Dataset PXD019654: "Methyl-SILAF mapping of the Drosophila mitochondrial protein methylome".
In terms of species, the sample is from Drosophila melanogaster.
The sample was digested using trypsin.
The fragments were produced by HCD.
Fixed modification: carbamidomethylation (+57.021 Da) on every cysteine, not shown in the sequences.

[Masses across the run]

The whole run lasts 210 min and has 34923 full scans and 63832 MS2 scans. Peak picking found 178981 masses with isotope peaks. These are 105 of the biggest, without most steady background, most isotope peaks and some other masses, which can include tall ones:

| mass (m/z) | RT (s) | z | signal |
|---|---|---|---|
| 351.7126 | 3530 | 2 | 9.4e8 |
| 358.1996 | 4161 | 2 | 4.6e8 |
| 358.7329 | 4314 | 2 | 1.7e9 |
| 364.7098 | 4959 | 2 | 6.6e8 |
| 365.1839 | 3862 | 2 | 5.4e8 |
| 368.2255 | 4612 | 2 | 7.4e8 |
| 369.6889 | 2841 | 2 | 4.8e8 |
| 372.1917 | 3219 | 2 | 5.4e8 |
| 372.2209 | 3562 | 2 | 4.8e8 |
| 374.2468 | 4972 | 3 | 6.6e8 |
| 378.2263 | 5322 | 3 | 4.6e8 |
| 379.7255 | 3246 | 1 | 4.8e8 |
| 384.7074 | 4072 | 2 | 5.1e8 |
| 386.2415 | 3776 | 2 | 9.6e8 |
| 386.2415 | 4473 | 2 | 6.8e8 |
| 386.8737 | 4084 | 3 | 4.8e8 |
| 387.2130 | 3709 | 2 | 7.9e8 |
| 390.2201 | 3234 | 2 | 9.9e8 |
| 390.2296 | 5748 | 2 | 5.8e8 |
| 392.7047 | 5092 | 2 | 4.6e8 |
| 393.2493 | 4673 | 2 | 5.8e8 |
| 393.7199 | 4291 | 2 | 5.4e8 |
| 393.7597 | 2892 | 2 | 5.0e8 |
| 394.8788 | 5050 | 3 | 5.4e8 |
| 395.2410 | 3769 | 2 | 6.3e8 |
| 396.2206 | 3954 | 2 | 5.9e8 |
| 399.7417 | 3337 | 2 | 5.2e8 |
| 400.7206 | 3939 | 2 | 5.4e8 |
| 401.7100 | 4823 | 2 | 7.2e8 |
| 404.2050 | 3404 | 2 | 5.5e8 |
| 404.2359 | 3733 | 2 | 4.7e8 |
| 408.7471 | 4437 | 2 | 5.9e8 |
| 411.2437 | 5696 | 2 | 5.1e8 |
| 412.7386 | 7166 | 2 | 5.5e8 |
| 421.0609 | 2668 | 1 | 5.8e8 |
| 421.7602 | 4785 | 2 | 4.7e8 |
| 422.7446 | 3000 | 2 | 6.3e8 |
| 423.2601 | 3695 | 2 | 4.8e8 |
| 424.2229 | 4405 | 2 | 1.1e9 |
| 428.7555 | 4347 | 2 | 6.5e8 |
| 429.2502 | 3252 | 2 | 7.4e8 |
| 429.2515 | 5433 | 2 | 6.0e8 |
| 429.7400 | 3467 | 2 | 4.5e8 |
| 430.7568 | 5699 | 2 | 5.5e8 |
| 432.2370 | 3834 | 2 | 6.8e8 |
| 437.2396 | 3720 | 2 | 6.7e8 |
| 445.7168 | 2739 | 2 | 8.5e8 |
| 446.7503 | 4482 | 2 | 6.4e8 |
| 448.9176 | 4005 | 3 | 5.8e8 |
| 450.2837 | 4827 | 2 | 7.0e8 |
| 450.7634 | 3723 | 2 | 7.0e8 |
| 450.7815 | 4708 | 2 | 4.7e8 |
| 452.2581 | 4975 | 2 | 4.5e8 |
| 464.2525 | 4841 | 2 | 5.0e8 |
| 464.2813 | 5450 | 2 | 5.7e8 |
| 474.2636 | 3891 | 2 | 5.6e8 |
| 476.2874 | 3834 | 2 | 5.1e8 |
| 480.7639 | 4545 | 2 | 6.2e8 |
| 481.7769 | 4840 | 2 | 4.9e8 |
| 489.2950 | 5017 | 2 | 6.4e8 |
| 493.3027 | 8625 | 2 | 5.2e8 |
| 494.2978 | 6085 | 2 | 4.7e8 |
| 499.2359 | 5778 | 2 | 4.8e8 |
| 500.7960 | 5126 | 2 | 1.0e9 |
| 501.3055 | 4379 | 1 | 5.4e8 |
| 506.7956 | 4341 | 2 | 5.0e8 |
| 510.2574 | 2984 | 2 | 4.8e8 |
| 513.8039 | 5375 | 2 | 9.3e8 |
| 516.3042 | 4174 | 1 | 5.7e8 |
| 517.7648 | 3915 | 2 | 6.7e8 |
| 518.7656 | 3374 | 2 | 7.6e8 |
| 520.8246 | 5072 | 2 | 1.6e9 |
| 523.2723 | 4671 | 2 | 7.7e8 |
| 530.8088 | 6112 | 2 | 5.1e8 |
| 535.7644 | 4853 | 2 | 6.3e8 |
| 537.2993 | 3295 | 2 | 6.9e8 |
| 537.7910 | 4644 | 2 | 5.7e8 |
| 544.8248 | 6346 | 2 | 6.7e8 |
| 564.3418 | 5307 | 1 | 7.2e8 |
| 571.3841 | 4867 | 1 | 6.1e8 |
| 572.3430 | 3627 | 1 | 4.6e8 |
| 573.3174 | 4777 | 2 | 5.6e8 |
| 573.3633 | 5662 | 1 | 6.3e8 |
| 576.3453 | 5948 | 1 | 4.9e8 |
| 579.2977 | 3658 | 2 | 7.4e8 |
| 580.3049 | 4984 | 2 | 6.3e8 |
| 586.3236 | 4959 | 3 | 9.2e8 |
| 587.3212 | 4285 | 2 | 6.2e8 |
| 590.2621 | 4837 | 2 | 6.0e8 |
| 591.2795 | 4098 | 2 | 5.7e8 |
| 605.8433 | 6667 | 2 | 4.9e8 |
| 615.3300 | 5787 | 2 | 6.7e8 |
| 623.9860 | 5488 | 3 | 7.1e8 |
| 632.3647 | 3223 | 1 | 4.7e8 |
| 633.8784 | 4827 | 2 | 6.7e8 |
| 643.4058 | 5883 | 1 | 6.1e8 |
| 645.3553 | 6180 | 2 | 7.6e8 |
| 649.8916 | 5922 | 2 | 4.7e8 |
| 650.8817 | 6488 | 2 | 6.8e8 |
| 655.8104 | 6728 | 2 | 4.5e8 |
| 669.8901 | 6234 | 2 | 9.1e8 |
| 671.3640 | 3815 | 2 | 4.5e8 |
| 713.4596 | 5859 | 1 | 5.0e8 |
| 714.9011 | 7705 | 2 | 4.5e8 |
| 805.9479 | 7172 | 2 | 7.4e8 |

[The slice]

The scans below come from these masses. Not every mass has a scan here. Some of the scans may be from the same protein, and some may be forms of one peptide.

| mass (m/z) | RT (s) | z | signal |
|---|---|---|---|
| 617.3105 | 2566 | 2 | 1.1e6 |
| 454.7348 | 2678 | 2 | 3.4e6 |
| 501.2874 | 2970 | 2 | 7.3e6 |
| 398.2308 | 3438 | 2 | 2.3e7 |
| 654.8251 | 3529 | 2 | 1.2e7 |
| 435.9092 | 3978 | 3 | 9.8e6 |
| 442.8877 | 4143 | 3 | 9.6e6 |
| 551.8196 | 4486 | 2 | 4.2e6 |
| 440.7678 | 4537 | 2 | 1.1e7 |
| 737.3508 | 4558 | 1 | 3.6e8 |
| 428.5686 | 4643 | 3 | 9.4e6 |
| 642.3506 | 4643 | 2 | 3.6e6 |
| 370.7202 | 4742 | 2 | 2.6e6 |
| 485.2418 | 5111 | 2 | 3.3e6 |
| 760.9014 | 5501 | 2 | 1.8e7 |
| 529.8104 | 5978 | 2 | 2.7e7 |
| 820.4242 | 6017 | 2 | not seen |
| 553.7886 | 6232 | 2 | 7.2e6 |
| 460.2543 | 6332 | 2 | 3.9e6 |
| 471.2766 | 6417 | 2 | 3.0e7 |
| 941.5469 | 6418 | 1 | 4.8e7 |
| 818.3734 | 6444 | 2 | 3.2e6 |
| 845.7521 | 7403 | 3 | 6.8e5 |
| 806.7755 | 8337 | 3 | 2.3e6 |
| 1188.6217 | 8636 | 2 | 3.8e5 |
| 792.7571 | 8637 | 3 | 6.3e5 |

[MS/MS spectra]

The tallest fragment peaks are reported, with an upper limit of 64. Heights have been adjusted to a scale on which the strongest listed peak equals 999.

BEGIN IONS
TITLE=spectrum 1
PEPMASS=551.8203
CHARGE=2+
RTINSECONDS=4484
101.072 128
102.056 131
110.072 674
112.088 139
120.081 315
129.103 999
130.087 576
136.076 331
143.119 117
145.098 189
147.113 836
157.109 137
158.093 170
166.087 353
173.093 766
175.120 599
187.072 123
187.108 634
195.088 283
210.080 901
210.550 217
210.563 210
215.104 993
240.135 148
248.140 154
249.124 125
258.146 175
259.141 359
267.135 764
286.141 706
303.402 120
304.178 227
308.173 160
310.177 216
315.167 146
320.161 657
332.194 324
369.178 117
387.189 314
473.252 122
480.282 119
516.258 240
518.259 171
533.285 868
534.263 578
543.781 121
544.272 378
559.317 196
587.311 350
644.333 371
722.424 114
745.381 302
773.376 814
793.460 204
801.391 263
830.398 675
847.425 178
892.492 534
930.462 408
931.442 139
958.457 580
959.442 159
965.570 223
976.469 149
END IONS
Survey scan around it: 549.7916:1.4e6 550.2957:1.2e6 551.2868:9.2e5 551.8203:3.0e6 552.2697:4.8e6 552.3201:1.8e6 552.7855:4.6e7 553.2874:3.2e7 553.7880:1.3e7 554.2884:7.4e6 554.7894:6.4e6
First choice: HGLLTTVAYK [99%]
Source protein: glycerol kinase (Gk2, Q9W095)
Fragment annotation: 129.103 -> y1-H2O, 147.113 -> y1, 110.072 -> imm. H, 130.087 -> y1-NH3, 136.076 -> imm. Y, 195.088 -> b2, 965.570 -> y9, 310.177 -> y2, 793.460 -> b8, 308.173 -> b3, 480.282 -> y4, 722.424 -> b7
Likely interfering peptide: RFPWGEGQK (2+, m/z 552.79): 304.178 -> b2, 332.194 -> y3, 518.259 -> y5, 587.311 -> b4, 644.333 -> b5, 773.376 -> b6, 801.391 -> y7, 830.398 -> b7, 958.457 -> b8

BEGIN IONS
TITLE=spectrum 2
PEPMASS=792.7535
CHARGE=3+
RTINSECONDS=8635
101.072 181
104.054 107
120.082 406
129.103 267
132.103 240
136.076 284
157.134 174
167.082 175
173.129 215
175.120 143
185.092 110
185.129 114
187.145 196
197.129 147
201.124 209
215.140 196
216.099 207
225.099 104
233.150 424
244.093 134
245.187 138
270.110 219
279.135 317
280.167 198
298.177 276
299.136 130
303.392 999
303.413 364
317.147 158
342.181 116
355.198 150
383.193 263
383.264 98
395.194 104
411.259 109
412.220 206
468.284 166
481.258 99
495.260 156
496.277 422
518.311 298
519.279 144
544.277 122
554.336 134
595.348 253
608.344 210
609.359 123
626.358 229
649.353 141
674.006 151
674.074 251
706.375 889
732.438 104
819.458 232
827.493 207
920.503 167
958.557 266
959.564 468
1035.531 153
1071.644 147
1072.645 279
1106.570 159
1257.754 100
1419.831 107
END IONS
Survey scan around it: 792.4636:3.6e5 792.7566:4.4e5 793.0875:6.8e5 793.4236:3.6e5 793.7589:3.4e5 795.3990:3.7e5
First choice: LTTNNLLMQLQADTIGMPVFR [99%]
Source protein: glycerol kinase (Gk2, Q9W095)
Fragment annotation: 706.375 -> y6, 120.082 -> imm. F, 518.311 -> y4, 298.177 -> b3-H2O, 819.458 -> y7, 412.220 -> b4-H2O, 215.140 -> b2, 187.145 -> a2, 101.072 -> imm. Q, 920.503 -> y8, 1106.570 -> y10, 317.147 -> internal TTN, 1035.531 -> y9, 197.129 -> b2-H2O, 175.120 -> y1, 649.353 -> y5, 299.136 -> internal TTN-H2O, 544.277 -> b5, 342.181 -> internal NNL, 104.054 -> imm. M

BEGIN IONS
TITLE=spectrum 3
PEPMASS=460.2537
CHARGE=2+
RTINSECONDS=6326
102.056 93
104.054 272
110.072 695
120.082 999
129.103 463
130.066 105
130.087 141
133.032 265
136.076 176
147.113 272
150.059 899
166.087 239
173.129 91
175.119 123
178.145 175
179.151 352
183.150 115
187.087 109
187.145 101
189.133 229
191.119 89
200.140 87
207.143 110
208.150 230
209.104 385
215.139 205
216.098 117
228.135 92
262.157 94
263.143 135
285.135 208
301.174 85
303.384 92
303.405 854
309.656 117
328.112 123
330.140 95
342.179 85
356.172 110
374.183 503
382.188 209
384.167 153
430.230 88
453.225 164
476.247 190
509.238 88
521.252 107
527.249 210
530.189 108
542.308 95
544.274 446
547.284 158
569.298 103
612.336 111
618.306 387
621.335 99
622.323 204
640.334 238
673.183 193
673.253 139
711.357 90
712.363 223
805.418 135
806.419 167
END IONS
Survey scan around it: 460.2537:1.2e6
First choice: LTTNNLLM [99%]
Source protein: glycerol kinase (Gk2, Q9W095)
Fragment annotation: 150.059 -> y1, 544.274 -> b5, 104.054 -> imm. M, 640.334 -> b6-NH3, 527.249 -> b5-NH3, 215.139 -> b2, 263.143 -> y2, 187.145 -> a2, 430.230 -> b4

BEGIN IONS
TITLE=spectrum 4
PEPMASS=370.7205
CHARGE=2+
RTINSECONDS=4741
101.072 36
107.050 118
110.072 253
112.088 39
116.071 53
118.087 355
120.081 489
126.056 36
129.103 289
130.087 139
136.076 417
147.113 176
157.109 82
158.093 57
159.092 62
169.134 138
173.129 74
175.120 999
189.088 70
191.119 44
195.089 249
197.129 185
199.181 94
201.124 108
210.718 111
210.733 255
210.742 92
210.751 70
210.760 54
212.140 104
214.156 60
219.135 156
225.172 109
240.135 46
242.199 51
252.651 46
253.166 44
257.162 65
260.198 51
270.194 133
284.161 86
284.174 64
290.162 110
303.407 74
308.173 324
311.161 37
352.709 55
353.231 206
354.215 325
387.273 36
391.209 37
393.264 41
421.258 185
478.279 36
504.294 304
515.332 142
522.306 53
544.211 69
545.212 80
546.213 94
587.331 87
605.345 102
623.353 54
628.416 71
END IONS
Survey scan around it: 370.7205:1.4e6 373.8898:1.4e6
Against scan 1, this peptide measures about 362.20 Da lighter. The peaks in common include that scan's b2 and b3. Moved by the same mass: scan 1's y4 to 118.087 (y1 here).
First choice: HGLLTTV [95%]
Source protein: glycerol kinase (Gk2, Q9W095)
Fragment annotation: 118.087 -> y1, 308.173 -> b3, 504.294 -> b5-H2O, 110.072 -> imm. H, 195.089 -> b2, 421.258 -> b4, 219.135 -> y2, 290.162 -> b3-H2O, 201.124 -> y2-H2O, 605.345 -> b6-H2O, 623.353 -> b6, 522.306 -> b5, 252.651 -> b5-H2O++, 393.264 -> a4

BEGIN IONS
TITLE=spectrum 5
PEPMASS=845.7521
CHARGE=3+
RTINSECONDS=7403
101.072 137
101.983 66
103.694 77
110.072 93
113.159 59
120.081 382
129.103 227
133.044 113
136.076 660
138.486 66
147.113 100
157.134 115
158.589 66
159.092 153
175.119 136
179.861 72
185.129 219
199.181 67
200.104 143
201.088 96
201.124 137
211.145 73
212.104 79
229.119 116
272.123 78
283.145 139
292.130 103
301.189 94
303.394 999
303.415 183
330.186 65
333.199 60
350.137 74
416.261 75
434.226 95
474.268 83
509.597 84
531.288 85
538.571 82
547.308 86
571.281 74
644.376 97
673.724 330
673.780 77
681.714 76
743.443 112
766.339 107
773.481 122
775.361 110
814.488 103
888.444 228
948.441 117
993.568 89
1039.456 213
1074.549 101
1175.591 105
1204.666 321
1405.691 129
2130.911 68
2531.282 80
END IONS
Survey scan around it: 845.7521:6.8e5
First choice: EHLGDVDLCYQPNGYLILASEK isolated at M+1 [90%]
Source protein: FAD-dependent oxidoreductase domain-containing protein 1 (CG3270, A8WHM4)
Fragment annotation: 136.076 -> imm. Y, 1204.666 -> y11, 129.103 -> y1-H2O, 1039.456 -> b9, 101.072 -> imm. Q, 773.481 -> y7, 133.044 -> imm. C(cam), 766.339 -> b7, 147.113 -> y1, 434.226 -> y4, 110.072 -> imm. H, 993.568 -> y9, 547.308 -> y5, 272.123 -> internal GDV

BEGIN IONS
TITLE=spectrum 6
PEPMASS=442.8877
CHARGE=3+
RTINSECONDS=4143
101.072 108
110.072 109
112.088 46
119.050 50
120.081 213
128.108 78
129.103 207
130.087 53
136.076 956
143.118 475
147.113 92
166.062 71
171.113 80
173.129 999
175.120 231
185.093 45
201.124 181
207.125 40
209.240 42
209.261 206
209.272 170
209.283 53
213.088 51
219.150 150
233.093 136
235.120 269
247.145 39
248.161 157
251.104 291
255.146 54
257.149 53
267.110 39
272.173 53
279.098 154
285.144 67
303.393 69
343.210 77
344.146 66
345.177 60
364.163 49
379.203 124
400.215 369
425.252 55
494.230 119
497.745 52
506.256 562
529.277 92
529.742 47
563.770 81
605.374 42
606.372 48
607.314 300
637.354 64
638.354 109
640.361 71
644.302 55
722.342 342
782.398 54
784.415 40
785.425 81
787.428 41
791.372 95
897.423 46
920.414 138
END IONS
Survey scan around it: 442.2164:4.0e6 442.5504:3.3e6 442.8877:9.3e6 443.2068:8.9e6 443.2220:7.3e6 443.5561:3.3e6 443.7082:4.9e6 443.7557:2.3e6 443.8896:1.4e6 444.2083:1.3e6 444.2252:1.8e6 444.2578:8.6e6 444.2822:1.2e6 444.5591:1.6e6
First choice: TVDPDGTYFRR [75%]
Source protein: FAD-dependent oxidoreductase domain-containing protein 1 (CG3270, A8WHM4), if the peptide is right
Fragment annotation: 173.129 -> a2, 136.076 -> imm. Y, 506.256 -> y8++, 400.215 -> y6++, 175.120 -> y1, 120.081 -> imm. F, 201.124 -> b2, 563.770 -> y9++, 782.398 -> y6-NH3, 497.745 -> y8-NH3++, 897.423 -> y7-NH3, 112.088 -> imm. R-NH3

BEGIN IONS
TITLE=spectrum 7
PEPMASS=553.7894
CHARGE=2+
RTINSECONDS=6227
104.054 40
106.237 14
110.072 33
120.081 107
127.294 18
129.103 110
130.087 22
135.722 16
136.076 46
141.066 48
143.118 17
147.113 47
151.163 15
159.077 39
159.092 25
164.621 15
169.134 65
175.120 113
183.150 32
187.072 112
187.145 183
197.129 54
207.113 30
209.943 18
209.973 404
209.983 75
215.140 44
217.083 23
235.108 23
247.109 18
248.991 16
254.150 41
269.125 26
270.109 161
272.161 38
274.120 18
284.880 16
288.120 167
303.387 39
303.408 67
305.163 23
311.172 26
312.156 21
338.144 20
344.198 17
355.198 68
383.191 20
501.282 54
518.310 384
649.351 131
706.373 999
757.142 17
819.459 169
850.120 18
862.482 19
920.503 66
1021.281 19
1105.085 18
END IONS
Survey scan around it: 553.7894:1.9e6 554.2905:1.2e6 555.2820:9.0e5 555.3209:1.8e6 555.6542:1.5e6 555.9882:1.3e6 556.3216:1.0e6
Against scan 2, the neutral mass is about 1269.67 Da lighter. Recurring here: that scan's y1, y4, y5, y6, y7 and y8.
First choice: ADTIGMPVFR [99%]
Source protein: glycerol kinase (Gk2, Q9W095)
Fragment annotation: 706.373 -> y6, 518.310 -> y4, 187.145 -> internal TI-CO, 819.459 -> y7, 288.120 -> b3, 270.109 -> b3-H2O, 649.351 -> y5, 175.120 -> y1, 187.072 -> b2, 120.081 -> imm. F, 920.503 -> y8, 169.134 -> internal PV-CO, 197.129 -> internal PV, 501.282 -> y4-NH3, 215.140 -> internal TI, 254.150 -> internal TIG-H2O, 104.054 -> imm. M, 159.077 -> a2, 272.161 -> internal TIG, 305.163 -> y2-NH3, 217.083 -> internal DT, 383.191 -> b4-H2O, 344.198 -> internal PVF

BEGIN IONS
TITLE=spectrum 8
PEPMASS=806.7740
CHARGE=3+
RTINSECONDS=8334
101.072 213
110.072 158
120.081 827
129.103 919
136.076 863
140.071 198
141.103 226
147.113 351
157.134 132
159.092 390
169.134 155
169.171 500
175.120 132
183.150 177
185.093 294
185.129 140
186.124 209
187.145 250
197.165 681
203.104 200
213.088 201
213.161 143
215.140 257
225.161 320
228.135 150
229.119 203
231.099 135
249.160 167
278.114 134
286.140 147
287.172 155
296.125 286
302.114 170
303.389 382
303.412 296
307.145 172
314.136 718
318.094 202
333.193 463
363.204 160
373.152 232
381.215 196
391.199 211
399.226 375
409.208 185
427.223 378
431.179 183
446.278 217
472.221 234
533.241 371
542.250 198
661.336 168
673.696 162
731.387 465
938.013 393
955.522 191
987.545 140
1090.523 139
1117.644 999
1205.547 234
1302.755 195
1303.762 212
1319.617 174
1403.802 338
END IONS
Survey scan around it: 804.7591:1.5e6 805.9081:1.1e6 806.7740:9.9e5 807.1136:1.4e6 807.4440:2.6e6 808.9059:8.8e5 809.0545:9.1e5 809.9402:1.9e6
First choice: ETTIVWDAVTGKPLYNALLWK [90%]
Source protein: glycerol kinase (Gk2, Q9W095)
Fragment annotation: 1117.644 -> y9, 129.103 -> y1-H2O, 136.076 -> imm. Y, 314.136 -> b3-H2O, 333.193 -> y2, 938.013 -> y16++, 159.092 -> imm. W, 427.223 -> b4-H2O, 147.113 -> y1, 1403.802 -> y12, 472.221 -> internal VWDA, 373.152 -> internal WDA, 446.278 -> y3, 1303.762 -> y11 isotope, 391.199 -> internal LYN, 213.088 -> b2-H2O, 203.104 -> a2, 1302.755 -> y11, 287.172 -> internal TGK, 286.140 -> internal DAV, 987.545 -> y17++, 231.099 -> b2

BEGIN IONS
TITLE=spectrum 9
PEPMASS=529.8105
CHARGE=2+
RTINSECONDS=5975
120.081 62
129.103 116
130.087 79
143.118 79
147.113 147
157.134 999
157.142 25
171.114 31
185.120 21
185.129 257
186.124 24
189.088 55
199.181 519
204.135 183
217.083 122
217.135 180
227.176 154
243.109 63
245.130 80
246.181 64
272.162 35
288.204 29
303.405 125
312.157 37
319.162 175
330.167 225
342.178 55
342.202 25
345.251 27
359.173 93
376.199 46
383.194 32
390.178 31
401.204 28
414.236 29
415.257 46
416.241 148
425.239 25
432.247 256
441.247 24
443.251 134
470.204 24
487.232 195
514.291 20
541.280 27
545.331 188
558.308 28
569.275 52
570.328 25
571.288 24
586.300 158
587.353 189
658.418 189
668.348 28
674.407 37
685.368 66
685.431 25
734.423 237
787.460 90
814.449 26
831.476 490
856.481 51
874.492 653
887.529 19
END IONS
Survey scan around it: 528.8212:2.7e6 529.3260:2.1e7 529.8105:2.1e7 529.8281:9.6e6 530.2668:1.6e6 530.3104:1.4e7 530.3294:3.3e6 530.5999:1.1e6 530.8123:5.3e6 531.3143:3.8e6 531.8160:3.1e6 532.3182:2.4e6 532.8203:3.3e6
First choice: AISELILDGK [99%]
Source protein: FAD-dependent oxidoreductase domain-containing protein 1 (CG3270, A8WHM4)
Fragment annotation: 157.134 -> a2, 874.492 -> y8, 199.181 -> internal LI-CO, 185.129 -> b2, 432.247 -> y4, 330.167 -> internal ISE, 658.418 -> y6, 545.331 -> y5, 204.135 -> y2, 319.162 -> y3, 227.176 -> internal LI, 147.113 -> y1, 443.251 -> internal ISEL, 217.083 -> internal SE, 129.103 -> y1-H2O, 787.460 -> y7, 130.087 -> y1-NH3, 189.088 -> internal SE-CO, 856.481 -> y8-H2O, 312.157 -> internal ISE-H2O, 272.162 -> b3, 383.194 -> b4-H2O, 414.236 -> y4-H2O, 401.204 -> b4, 342.202 -> internal ILD, 186.124 -> y2-H2O, 514.291 -> b5

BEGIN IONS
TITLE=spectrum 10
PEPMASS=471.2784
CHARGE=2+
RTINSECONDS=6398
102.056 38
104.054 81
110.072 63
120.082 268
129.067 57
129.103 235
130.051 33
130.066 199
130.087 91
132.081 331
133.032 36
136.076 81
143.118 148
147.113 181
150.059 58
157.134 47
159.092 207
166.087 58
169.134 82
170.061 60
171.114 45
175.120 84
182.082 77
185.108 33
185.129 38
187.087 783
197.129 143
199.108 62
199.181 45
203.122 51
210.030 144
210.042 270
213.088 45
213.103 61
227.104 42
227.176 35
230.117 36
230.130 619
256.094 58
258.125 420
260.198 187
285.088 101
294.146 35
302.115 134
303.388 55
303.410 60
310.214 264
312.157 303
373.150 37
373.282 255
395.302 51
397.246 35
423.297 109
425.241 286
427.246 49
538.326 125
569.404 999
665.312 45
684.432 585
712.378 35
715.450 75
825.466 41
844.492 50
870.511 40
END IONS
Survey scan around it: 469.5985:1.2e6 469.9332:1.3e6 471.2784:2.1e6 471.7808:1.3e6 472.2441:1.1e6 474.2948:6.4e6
First choice: AWDPVLLK [99%]
Source protein: glycerol kinase (Gk2, Q9W095)
Fragment annotation: 569.404 -> y5, 230.130 -> a2, 684.432 -> y6, 258.125 -> b2, 312.157 -> internal DPV, 425.241 -> internal DPVL, 310.214 -> internal PVL, 373.282 -> y3, 129.103 -> y1-H2O, 159.092 -> imm. W, 260.198 -> y2, 147.113 -> y1, 423.297 -> internal PVLL, 130.087 -> y1-NH3, 427.246 -> y7-NH3++, 870.511 -> y7, 373.150 -> b3

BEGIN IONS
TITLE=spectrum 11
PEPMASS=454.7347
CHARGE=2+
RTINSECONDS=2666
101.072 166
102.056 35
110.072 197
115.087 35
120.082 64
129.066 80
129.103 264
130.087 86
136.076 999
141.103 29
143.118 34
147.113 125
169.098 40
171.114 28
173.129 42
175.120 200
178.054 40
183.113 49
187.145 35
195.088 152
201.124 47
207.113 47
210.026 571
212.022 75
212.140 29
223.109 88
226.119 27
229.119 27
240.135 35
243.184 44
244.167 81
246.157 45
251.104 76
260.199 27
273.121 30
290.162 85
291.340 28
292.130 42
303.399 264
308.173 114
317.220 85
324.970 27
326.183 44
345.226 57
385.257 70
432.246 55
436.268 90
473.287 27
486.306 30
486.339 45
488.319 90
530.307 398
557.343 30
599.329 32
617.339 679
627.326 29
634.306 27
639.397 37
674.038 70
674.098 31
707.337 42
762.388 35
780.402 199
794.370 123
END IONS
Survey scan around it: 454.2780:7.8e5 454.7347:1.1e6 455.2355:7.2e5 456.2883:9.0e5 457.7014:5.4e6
First choice: GAYSGQVAR [99%]
Source protein: FAD-dependent oxidoreductase domain-containing protein 1 (CG3270, A8WHM4)
Fragment annotation: 136.076 -> imm. Y, 617.339 -> y6, 530.307 -> y5, 175.120 -> y1, 780.402 -> y7, 101.072 -> a2, 223.109 -> internal YS-CO, 129.066 -> b2, 251.104 -> internal YS, 345.226 -> y3, 246.157 -> y2, 292.130 -> b3, 762.388 -> y7-H2O, 143.118 -> internal VA-CO, 599.329 -> y6-H2O, 273.121 -> internal SGQ, 171.114 -> internal VA, 473.287 -> y4

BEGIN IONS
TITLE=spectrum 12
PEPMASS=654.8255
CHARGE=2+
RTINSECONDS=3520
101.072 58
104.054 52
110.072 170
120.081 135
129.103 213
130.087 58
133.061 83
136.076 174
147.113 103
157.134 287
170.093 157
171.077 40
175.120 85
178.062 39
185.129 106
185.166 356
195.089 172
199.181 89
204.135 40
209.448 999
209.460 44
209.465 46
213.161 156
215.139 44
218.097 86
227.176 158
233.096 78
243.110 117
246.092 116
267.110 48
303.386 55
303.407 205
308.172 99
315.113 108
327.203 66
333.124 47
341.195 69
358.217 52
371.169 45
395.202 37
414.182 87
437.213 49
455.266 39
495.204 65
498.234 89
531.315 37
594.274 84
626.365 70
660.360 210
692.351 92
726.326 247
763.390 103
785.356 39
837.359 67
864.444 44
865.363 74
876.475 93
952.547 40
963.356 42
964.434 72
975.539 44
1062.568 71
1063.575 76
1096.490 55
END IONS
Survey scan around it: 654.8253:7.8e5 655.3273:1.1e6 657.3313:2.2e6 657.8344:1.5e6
First choice: LVNQQPMHEVN [99%]
Source protein: FAD-dependent oxidoreductase domain-containing protein 1 (CG3270, A8WHM4)
Fragment annotation: 185.166 -> a2, 726.326 -> y6, 110.072 -> imm. H, 213.161 -> b2, 498.234 -> y4, 594.274 -> internal PMHEV, 133.061 -> y1, 964.434 -> y8-H2O, 837.359 -> y7-NH3, 327.203 -> b3, 495.204 -> internal PMHE, 101.072 -> imm. Q, 1096.490 -> y9, 104.054 -> imm. M, 371.169 -> internal NQQ, 455.266 -> b4

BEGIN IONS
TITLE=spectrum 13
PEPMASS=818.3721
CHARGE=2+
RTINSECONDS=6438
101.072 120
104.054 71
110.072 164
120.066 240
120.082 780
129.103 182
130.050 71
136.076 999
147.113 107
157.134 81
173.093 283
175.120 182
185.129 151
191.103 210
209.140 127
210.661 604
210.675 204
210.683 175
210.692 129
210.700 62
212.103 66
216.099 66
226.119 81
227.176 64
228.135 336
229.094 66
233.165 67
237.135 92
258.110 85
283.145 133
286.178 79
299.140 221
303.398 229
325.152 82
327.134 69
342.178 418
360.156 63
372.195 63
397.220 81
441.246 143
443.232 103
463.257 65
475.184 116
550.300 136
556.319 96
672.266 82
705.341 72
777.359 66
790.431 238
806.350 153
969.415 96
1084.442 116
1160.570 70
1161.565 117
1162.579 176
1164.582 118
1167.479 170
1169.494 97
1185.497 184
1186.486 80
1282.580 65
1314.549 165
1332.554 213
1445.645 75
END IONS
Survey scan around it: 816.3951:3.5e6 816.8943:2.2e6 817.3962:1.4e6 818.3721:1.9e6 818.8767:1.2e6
First choice: YYENVHYDTFLAT [99%]
Source protein: glycerol kinase (Gk2, Q9W095)
Fragment annotation: 136.076 -> imm. Y, 120.082 -> imm. F, 173.093 -> y2-H2O, 120.066 -> y1, 299.140 -> a2, 1332.554 -> b10, 191.103 -> y2, 1185.497 -> b9, 1167.479 -> b9-H2O, 1314.549 -> b10-H2O, 110.072 -> imm. H, 806.350 -> b6, 185.129 -> internal LA, 209.140 -> internal VH-CO, 1084.442 -> b8, 969.415 -> b7, 237.135 -> internal VH, 157.134 -> internal LA-CO, 286.178 -> y3-H2O, 1445.645 -> b11, 327.134 -> b2

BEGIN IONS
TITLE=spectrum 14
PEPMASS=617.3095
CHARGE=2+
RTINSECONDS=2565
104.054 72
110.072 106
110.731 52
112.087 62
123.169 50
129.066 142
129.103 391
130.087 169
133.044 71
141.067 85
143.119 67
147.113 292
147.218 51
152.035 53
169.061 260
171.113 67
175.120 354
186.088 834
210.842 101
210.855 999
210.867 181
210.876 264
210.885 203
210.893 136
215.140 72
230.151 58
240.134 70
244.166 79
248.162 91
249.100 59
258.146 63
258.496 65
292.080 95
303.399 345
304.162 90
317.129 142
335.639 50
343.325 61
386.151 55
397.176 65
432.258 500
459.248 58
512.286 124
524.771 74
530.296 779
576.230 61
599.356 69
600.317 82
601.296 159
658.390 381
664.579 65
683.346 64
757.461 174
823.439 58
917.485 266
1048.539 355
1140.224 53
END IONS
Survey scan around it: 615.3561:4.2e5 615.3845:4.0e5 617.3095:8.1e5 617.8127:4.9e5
First choice: GQMCVKPGQTK [99%]
Source protein: glycerol kinase (Gk2, Q9W095)
Fragment annotation: 186.088 -> b2, 530.296 -> y5, 129.103 -> y1-H2O, 658.390 -> y6, 1048.539 -> y9, 147.113 -> y1, 917.485 -> y8, 169.061 -> b2-NH3, 757.461 -> y7, 130.087 -> y1-NH3, 317.129 -> b3, 512.286 -> y5-H2O, 292.080 -> internal MC, 248.162 -> y2, 524.771 -> y9++, 104.054 -> imm. M, 133.044 -> imm. C(cam), 576.230 -> b5, 230.151 -> y2-H2O, 459.248 -> y8++

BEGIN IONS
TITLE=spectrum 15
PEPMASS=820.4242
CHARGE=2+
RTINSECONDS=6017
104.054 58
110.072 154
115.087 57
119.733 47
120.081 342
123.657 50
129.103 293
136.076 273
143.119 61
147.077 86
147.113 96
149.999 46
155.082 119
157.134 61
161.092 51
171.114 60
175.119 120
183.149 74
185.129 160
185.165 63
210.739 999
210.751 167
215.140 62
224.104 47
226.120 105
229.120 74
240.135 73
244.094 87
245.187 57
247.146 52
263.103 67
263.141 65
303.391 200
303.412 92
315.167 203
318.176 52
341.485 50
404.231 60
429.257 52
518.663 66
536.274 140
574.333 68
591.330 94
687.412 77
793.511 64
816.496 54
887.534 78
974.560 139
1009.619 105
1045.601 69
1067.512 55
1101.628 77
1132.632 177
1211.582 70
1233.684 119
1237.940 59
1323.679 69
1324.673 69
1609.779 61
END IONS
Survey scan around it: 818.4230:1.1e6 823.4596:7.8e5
First choice: DAGYTSASTVLSVGGVR [99%]
Source protein: FAD-dependent oxidoreductase domain-containing protein 1 (CG3270, A8WHM4)
Fragment annotation: 136.076 -> imm. Y, 1132.632 -> y12, 974.560 -> y10, 175.119 -> y1, 1233.684 -> y13, 244.094 -> b3, 887.534 -> y9, 687.412 -> y7, 1045.601 -> y11, 574.333 -> y6

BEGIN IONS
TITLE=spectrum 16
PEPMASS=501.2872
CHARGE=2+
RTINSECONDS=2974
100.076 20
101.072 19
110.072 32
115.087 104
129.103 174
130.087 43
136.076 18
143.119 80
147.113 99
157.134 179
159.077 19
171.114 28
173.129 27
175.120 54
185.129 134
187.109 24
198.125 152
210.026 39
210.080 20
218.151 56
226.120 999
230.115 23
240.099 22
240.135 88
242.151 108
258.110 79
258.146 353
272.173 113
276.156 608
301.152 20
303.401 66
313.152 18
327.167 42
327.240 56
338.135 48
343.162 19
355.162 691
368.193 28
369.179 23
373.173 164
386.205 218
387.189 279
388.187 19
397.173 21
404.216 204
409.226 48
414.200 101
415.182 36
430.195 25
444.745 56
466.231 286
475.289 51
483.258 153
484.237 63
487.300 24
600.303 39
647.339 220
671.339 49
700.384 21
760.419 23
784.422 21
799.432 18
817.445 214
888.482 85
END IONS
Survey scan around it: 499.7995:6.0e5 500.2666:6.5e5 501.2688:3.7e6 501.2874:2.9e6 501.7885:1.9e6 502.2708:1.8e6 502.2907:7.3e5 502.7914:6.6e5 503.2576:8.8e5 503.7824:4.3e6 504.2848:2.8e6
First choice: LAGIGDKEAK [99%]
Source protein: FAD-dependent oxidoreductase domain-containing protein 1 (CG3270, A8WHM4)
Fragment annotation: 647.339 -> y6, 817.445 -> y8, 157.134 -> a2, 129.103 -> y1-H2O, 185.129 -> b2, 242.151 -> b3, 147.113 -> y1, 888.482 -> y9, 444.745 -> y9++, 218.151 -> y2, 475.289 -> y4, 409.226 -> y8++, 130.087 -> y1-NH3, 760.419 -> y7, 784.422 -> b8, 799.432 -> y8-H2O

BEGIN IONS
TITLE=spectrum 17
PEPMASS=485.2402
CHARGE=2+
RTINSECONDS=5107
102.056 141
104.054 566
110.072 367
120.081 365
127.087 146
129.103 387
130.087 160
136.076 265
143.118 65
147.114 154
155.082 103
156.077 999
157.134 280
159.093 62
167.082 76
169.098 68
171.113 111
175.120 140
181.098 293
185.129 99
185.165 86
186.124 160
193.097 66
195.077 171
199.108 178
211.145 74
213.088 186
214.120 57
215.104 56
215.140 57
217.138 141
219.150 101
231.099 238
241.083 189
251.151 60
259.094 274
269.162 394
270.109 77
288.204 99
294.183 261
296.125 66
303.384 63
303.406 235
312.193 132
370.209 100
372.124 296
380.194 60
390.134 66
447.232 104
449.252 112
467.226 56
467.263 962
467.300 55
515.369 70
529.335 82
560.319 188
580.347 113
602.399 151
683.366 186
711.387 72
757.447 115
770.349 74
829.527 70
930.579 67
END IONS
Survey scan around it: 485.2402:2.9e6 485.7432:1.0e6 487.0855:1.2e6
First choice: EEMLPTIH [99%]
Source protein: glycerol kinase (Gk2, Q9W095)
Fragment annotation: 156.077 -> y1, 467.263 -> y4, 104.054 -> imm. M, 269.162 -> y2, 110.072 -> imm. H, 372.124 -> b3-H2O, 181.098 -> internal PT-H2O, 259.094 -> b2, 294.183 -> internal LPT-H2O, 231.099 -> a2, 241.083 -> b2-H2O, 199.108 -> internal PT, 102.056 -> a1, 312.193 -> internal LPT, 580.347 -> y5, 449.252 -> y4-H2O, 171.113 -> internal PT-CO, 370.209 -> y3, 211.145 -> internal LP, 711.387 -> y6, 390.134 -> b3, 251.151 -> y2-H2O, 215.140 -> internal TI

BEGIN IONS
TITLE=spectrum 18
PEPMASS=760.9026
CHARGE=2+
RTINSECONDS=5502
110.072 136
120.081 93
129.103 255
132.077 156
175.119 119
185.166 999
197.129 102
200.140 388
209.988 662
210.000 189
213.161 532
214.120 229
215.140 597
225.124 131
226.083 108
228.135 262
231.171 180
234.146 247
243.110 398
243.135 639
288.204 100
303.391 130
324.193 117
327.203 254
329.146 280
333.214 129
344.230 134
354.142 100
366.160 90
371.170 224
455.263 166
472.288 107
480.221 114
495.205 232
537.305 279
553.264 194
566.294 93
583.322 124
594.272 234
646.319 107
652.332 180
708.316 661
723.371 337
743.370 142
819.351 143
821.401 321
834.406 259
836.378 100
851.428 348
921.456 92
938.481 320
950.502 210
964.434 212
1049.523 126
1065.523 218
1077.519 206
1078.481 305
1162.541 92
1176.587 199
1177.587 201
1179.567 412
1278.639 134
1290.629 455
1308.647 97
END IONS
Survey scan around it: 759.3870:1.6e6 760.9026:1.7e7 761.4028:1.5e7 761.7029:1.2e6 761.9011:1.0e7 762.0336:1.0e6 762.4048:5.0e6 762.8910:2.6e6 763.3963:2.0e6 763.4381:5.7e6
Against scan 12, this peptide measures about 212.15 Da heavier. The peaks in common include that scan's b2, b3 and b4. Moved by the same mass: scan 12's y6 to 938.481 (y8 here), y9 to 1308.647 (y11 here).
First choice: LVNQQPMHEVNIV [99%]
Source protein: FAD-dependent oxidoreductase domain-containing protein 1 (CG3270, A8WHM4)
Fragment annotation: 185.166 -> a2, 708.316 -> internal PMHEVN, 213.161 -> b2, 1290.629 -> b11, 938.481 -> y8, 327.203 -> b3, 594.272 -> internal PMHEV, 495.205 -> internal PMHE, 371.170 -> internal NQQ, 1077.519 -> b9, 1177.587 -> b10 isotope, 1176.587 -> b10, 231.171 -> y2, 455.263 -> b4, 110.072 -> imm. H, 1049.523 -> a9, 583.322 -> b5, 480.221 -> internal HEVN, 1308.647 -> y11, 566.294 -> b5-NH3, 921.456 -> y8-NH3, 366.160 -> internal PMH

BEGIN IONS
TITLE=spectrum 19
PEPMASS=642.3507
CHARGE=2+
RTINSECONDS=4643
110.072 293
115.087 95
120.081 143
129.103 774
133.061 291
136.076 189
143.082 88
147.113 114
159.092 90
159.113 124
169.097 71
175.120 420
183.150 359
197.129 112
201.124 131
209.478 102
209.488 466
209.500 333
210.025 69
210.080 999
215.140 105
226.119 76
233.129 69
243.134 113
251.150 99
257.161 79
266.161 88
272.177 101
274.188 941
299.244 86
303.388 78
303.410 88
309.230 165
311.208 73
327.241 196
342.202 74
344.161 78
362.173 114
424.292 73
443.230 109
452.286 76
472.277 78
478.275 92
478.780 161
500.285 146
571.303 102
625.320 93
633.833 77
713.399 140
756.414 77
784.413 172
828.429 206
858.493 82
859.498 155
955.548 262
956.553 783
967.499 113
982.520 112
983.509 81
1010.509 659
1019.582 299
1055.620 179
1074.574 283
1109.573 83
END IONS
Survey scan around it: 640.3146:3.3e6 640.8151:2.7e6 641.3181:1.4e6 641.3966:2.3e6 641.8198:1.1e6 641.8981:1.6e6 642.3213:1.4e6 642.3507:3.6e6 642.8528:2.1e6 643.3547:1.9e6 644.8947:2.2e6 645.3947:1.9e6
First choice: WLRDNVPEVR [99%]
Source protein: glycerol kinase (Gk2, Q9W095)
Fragment annotation: 274.188 -> y2, 1010.509 -> b8, 175.120 -> y1, 828.429 -> y7, 784.413 -> b6, 500.285 -> y4, 713.399 -> y6, 967.499 -> y8-NH3, 982.520 -> a8, 571.303 -> b4, 272.177 -> a2, 159.092 -> imm. W, 1109.573 -> b9, 257.161 -> y2-NH3, 633.833 -> precursor-NH3++, 756.414 -> a6

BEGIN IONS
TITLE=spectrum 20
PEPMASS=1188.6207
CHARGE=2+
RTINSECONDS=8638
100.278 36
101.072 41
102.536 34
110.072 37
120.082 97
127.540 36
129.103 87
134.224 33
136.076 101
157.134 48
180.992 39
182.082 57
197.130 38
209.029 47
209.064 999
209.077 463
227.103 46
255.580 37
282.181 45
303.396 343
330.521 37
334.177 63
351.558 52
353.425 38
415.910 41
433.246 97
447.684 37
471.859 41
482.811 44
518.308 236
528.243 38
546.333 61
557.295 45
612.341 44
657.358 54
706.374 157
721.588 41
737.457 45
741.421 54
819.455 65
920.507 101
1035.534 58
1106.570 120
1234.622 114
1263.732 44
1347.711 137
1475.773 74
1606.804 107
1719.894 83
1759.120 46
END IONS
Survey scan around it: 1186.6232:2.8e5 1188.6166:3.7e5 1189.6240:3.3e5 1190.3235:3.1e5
Same neutral mass as scan 2, at another charge and at about the same time. Recurring here: scan 2's y4, y6, y7, y8, y9 and y10.
First choice: LTTNNLLMQLQADTIGMPVFR [90%]
Source protein: glycerol kinase (Gk2, Q9W095)
Fragment annotation: 518.308 -> y4, 706.374 -> y6, 1347.711 -> y12, 1106.570 -> y10, 1234.622 -> y11, 1606.804 -> y14, 920.507 -> y8, 120.082 -> imm. F, 1719.894 -> y15, 1475.773 -> y13, 819.455 -> y7, 1035.534 -> y9, 657.358 -> b6, 101.072 -> imm. Q, 197.130 -> b2-H2O

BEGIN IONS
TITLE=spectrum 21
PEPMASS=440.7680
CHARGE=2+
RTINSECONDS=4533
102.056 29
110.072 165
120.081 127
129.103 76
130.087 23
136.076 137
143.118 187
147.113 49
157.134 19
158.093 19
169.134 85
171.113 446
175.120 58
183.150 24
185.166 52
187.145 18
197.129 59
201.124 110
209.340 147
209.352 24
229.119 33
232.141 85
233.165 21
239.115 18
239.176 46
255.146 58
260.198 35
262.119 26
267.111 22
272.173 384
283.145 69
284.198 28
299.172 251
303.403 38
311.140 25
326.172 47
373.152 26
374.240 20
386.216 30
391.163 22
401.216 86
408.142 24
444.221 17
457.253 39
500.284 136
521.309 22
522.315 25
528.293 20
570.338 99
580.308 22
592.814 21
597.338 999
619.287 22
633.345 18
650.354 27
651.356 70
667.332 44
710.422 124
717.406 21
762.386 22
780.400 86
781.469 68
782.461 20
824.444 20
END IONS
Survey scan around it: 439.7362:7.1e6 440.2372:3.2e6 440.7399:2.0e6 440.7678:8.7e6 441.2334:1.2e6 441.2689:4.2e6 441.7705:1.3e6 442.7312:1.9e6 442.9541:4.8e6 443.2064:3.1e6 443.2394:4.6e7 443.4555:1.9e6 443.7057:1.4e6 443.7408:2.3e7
First choice: VALPVEPR [99%]
Source protein: FAD-dependent oxidoreductase domain-containing protein 1 (CG3270, A8WHM4)
Fragment annotation: 597.338 -> y5, 171.113 -> b2, 272.173 -> y2, 299.172 -> y5++, 143.118 -> a2, 500.284 -> y4, 710.422 -> y6, 201.124 -> internal VE-CO, 401.216 -> y3, 169.134 -> internal PV-CO, 197.129 -> internal PV, 255.146 -> y2-NH3, 175.120 -> y1, 326.172 -> internal PVE, 229.119 -> internal VE, 102.056 -> imm. E, 284.198 -> b3, 580.308 -> y5-NH3, 158.093 -> y1-NH3

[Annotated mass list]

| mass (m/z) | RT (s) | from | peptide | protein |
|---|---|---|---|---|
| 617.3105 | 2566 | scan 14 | GQMCVKPGQTK | Gk2 |
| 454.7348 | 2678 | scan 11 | GAYSGQVAR | FAD-dependent oxidoreductase domain-containing protein 1 (A8WHM4) |
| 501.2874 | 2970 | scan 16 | LAGIGDKEAK | FAD-dependent oxidoreductase domain-containing protein 1 (A8WHM4) |
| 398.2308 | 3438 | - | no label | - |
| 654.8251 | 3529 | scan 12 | LVNQQPMHEVN | FAD-dependent oxidoreductase domain-containing protein 1 (A8WHM4) |
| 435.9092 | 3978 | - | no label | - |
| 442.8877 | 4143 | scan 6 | TVDPDGTYFRR (uncertain) | FAD-dependent oxidoreductase domain-containing protein 1 (A8WHM4), if the peptide is right |
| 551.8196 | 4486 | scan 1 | HGLLTTVAYK | Gk2 |
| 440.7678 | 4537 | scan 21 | VALPVEPR | FAD-dependent oxidoreductase domain-containing protein 1 (A8WHM4) |
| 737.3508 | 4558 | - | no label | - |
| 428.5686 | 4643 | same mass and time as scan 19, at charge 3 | WLRDNVPEVR | Gk2 |
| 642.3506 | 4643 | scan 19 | WLRDNVPEVR | Gk2 |
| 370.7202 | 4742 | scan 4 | HGLLTTV | Gk2 |
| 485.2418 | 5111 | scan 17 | EEMLPTIH | Gk2 |
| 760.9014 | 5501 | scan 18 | LVNQQPMHEVNIV | FAD-dependent oxidoreductase domain-containing protein 1 (A8WHM4) |
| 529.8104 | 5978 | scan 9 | AISELILDGK | FAD-dependent oxidoreductase domain-containing protein 1 (A8WHM4) |
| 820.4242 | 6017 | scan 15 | DAGYTSASTVLSVGGVR | FAD-dependent oxidoreductase domain-containing protein 1 (A8WHM4) |
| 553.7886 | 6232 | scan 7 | ADTIGMPVFR | Gk2 |
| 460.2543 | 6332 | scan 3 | LTTNNLLM | Gk2 |
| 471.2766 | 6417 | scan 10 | AWDPVLLK | Gk2 |
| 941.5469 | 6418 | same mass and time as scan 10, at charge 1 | AWDPVLLK | Gk2 |
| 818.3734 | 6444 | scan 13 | YYENVHYDTFLAT | Gk2 |
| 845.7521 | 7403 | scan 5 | EHLGDVDLCYQPNGYLILASEK isolated at M+1 | FAD-dependent oxidoreductase domain-containing protein 1 (A8WHM4) |
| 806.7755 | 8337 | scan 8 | ETTIVWDAVTGKPLYNALLWK | Gk2 |
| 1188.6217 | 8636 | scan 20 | LTTNNLLMQLQADTIGMPVFR | Gk2 |
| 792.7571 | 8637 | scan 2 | LTTNNLLMQLQADTIGMPVFR | Gk2 |

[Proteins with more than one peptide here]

- Scans 1, 2, 3, 4, 7, 8, 10, 13, 14, 17, 19 and 20: 11 peptides of glycerol kinase (Gk2, Q9W095). These scans cover residues 115-135, 175-184, 230-237, 243-250, 284-294, 316-325, 446-466 and 498-510 of its 576 residues.
- Scans 5, 9, 11, 12, 15, 16, 18 and 21: 8 peptides of FAD-dependent oxidoreductase domain-containing protein 1 (CG3270, A8WHM4). These scans cover residues 69-85, 109-130, 243-261, 267-274, 405-414 and 428-440 of its 440 residues. Scan 6 may belong here too.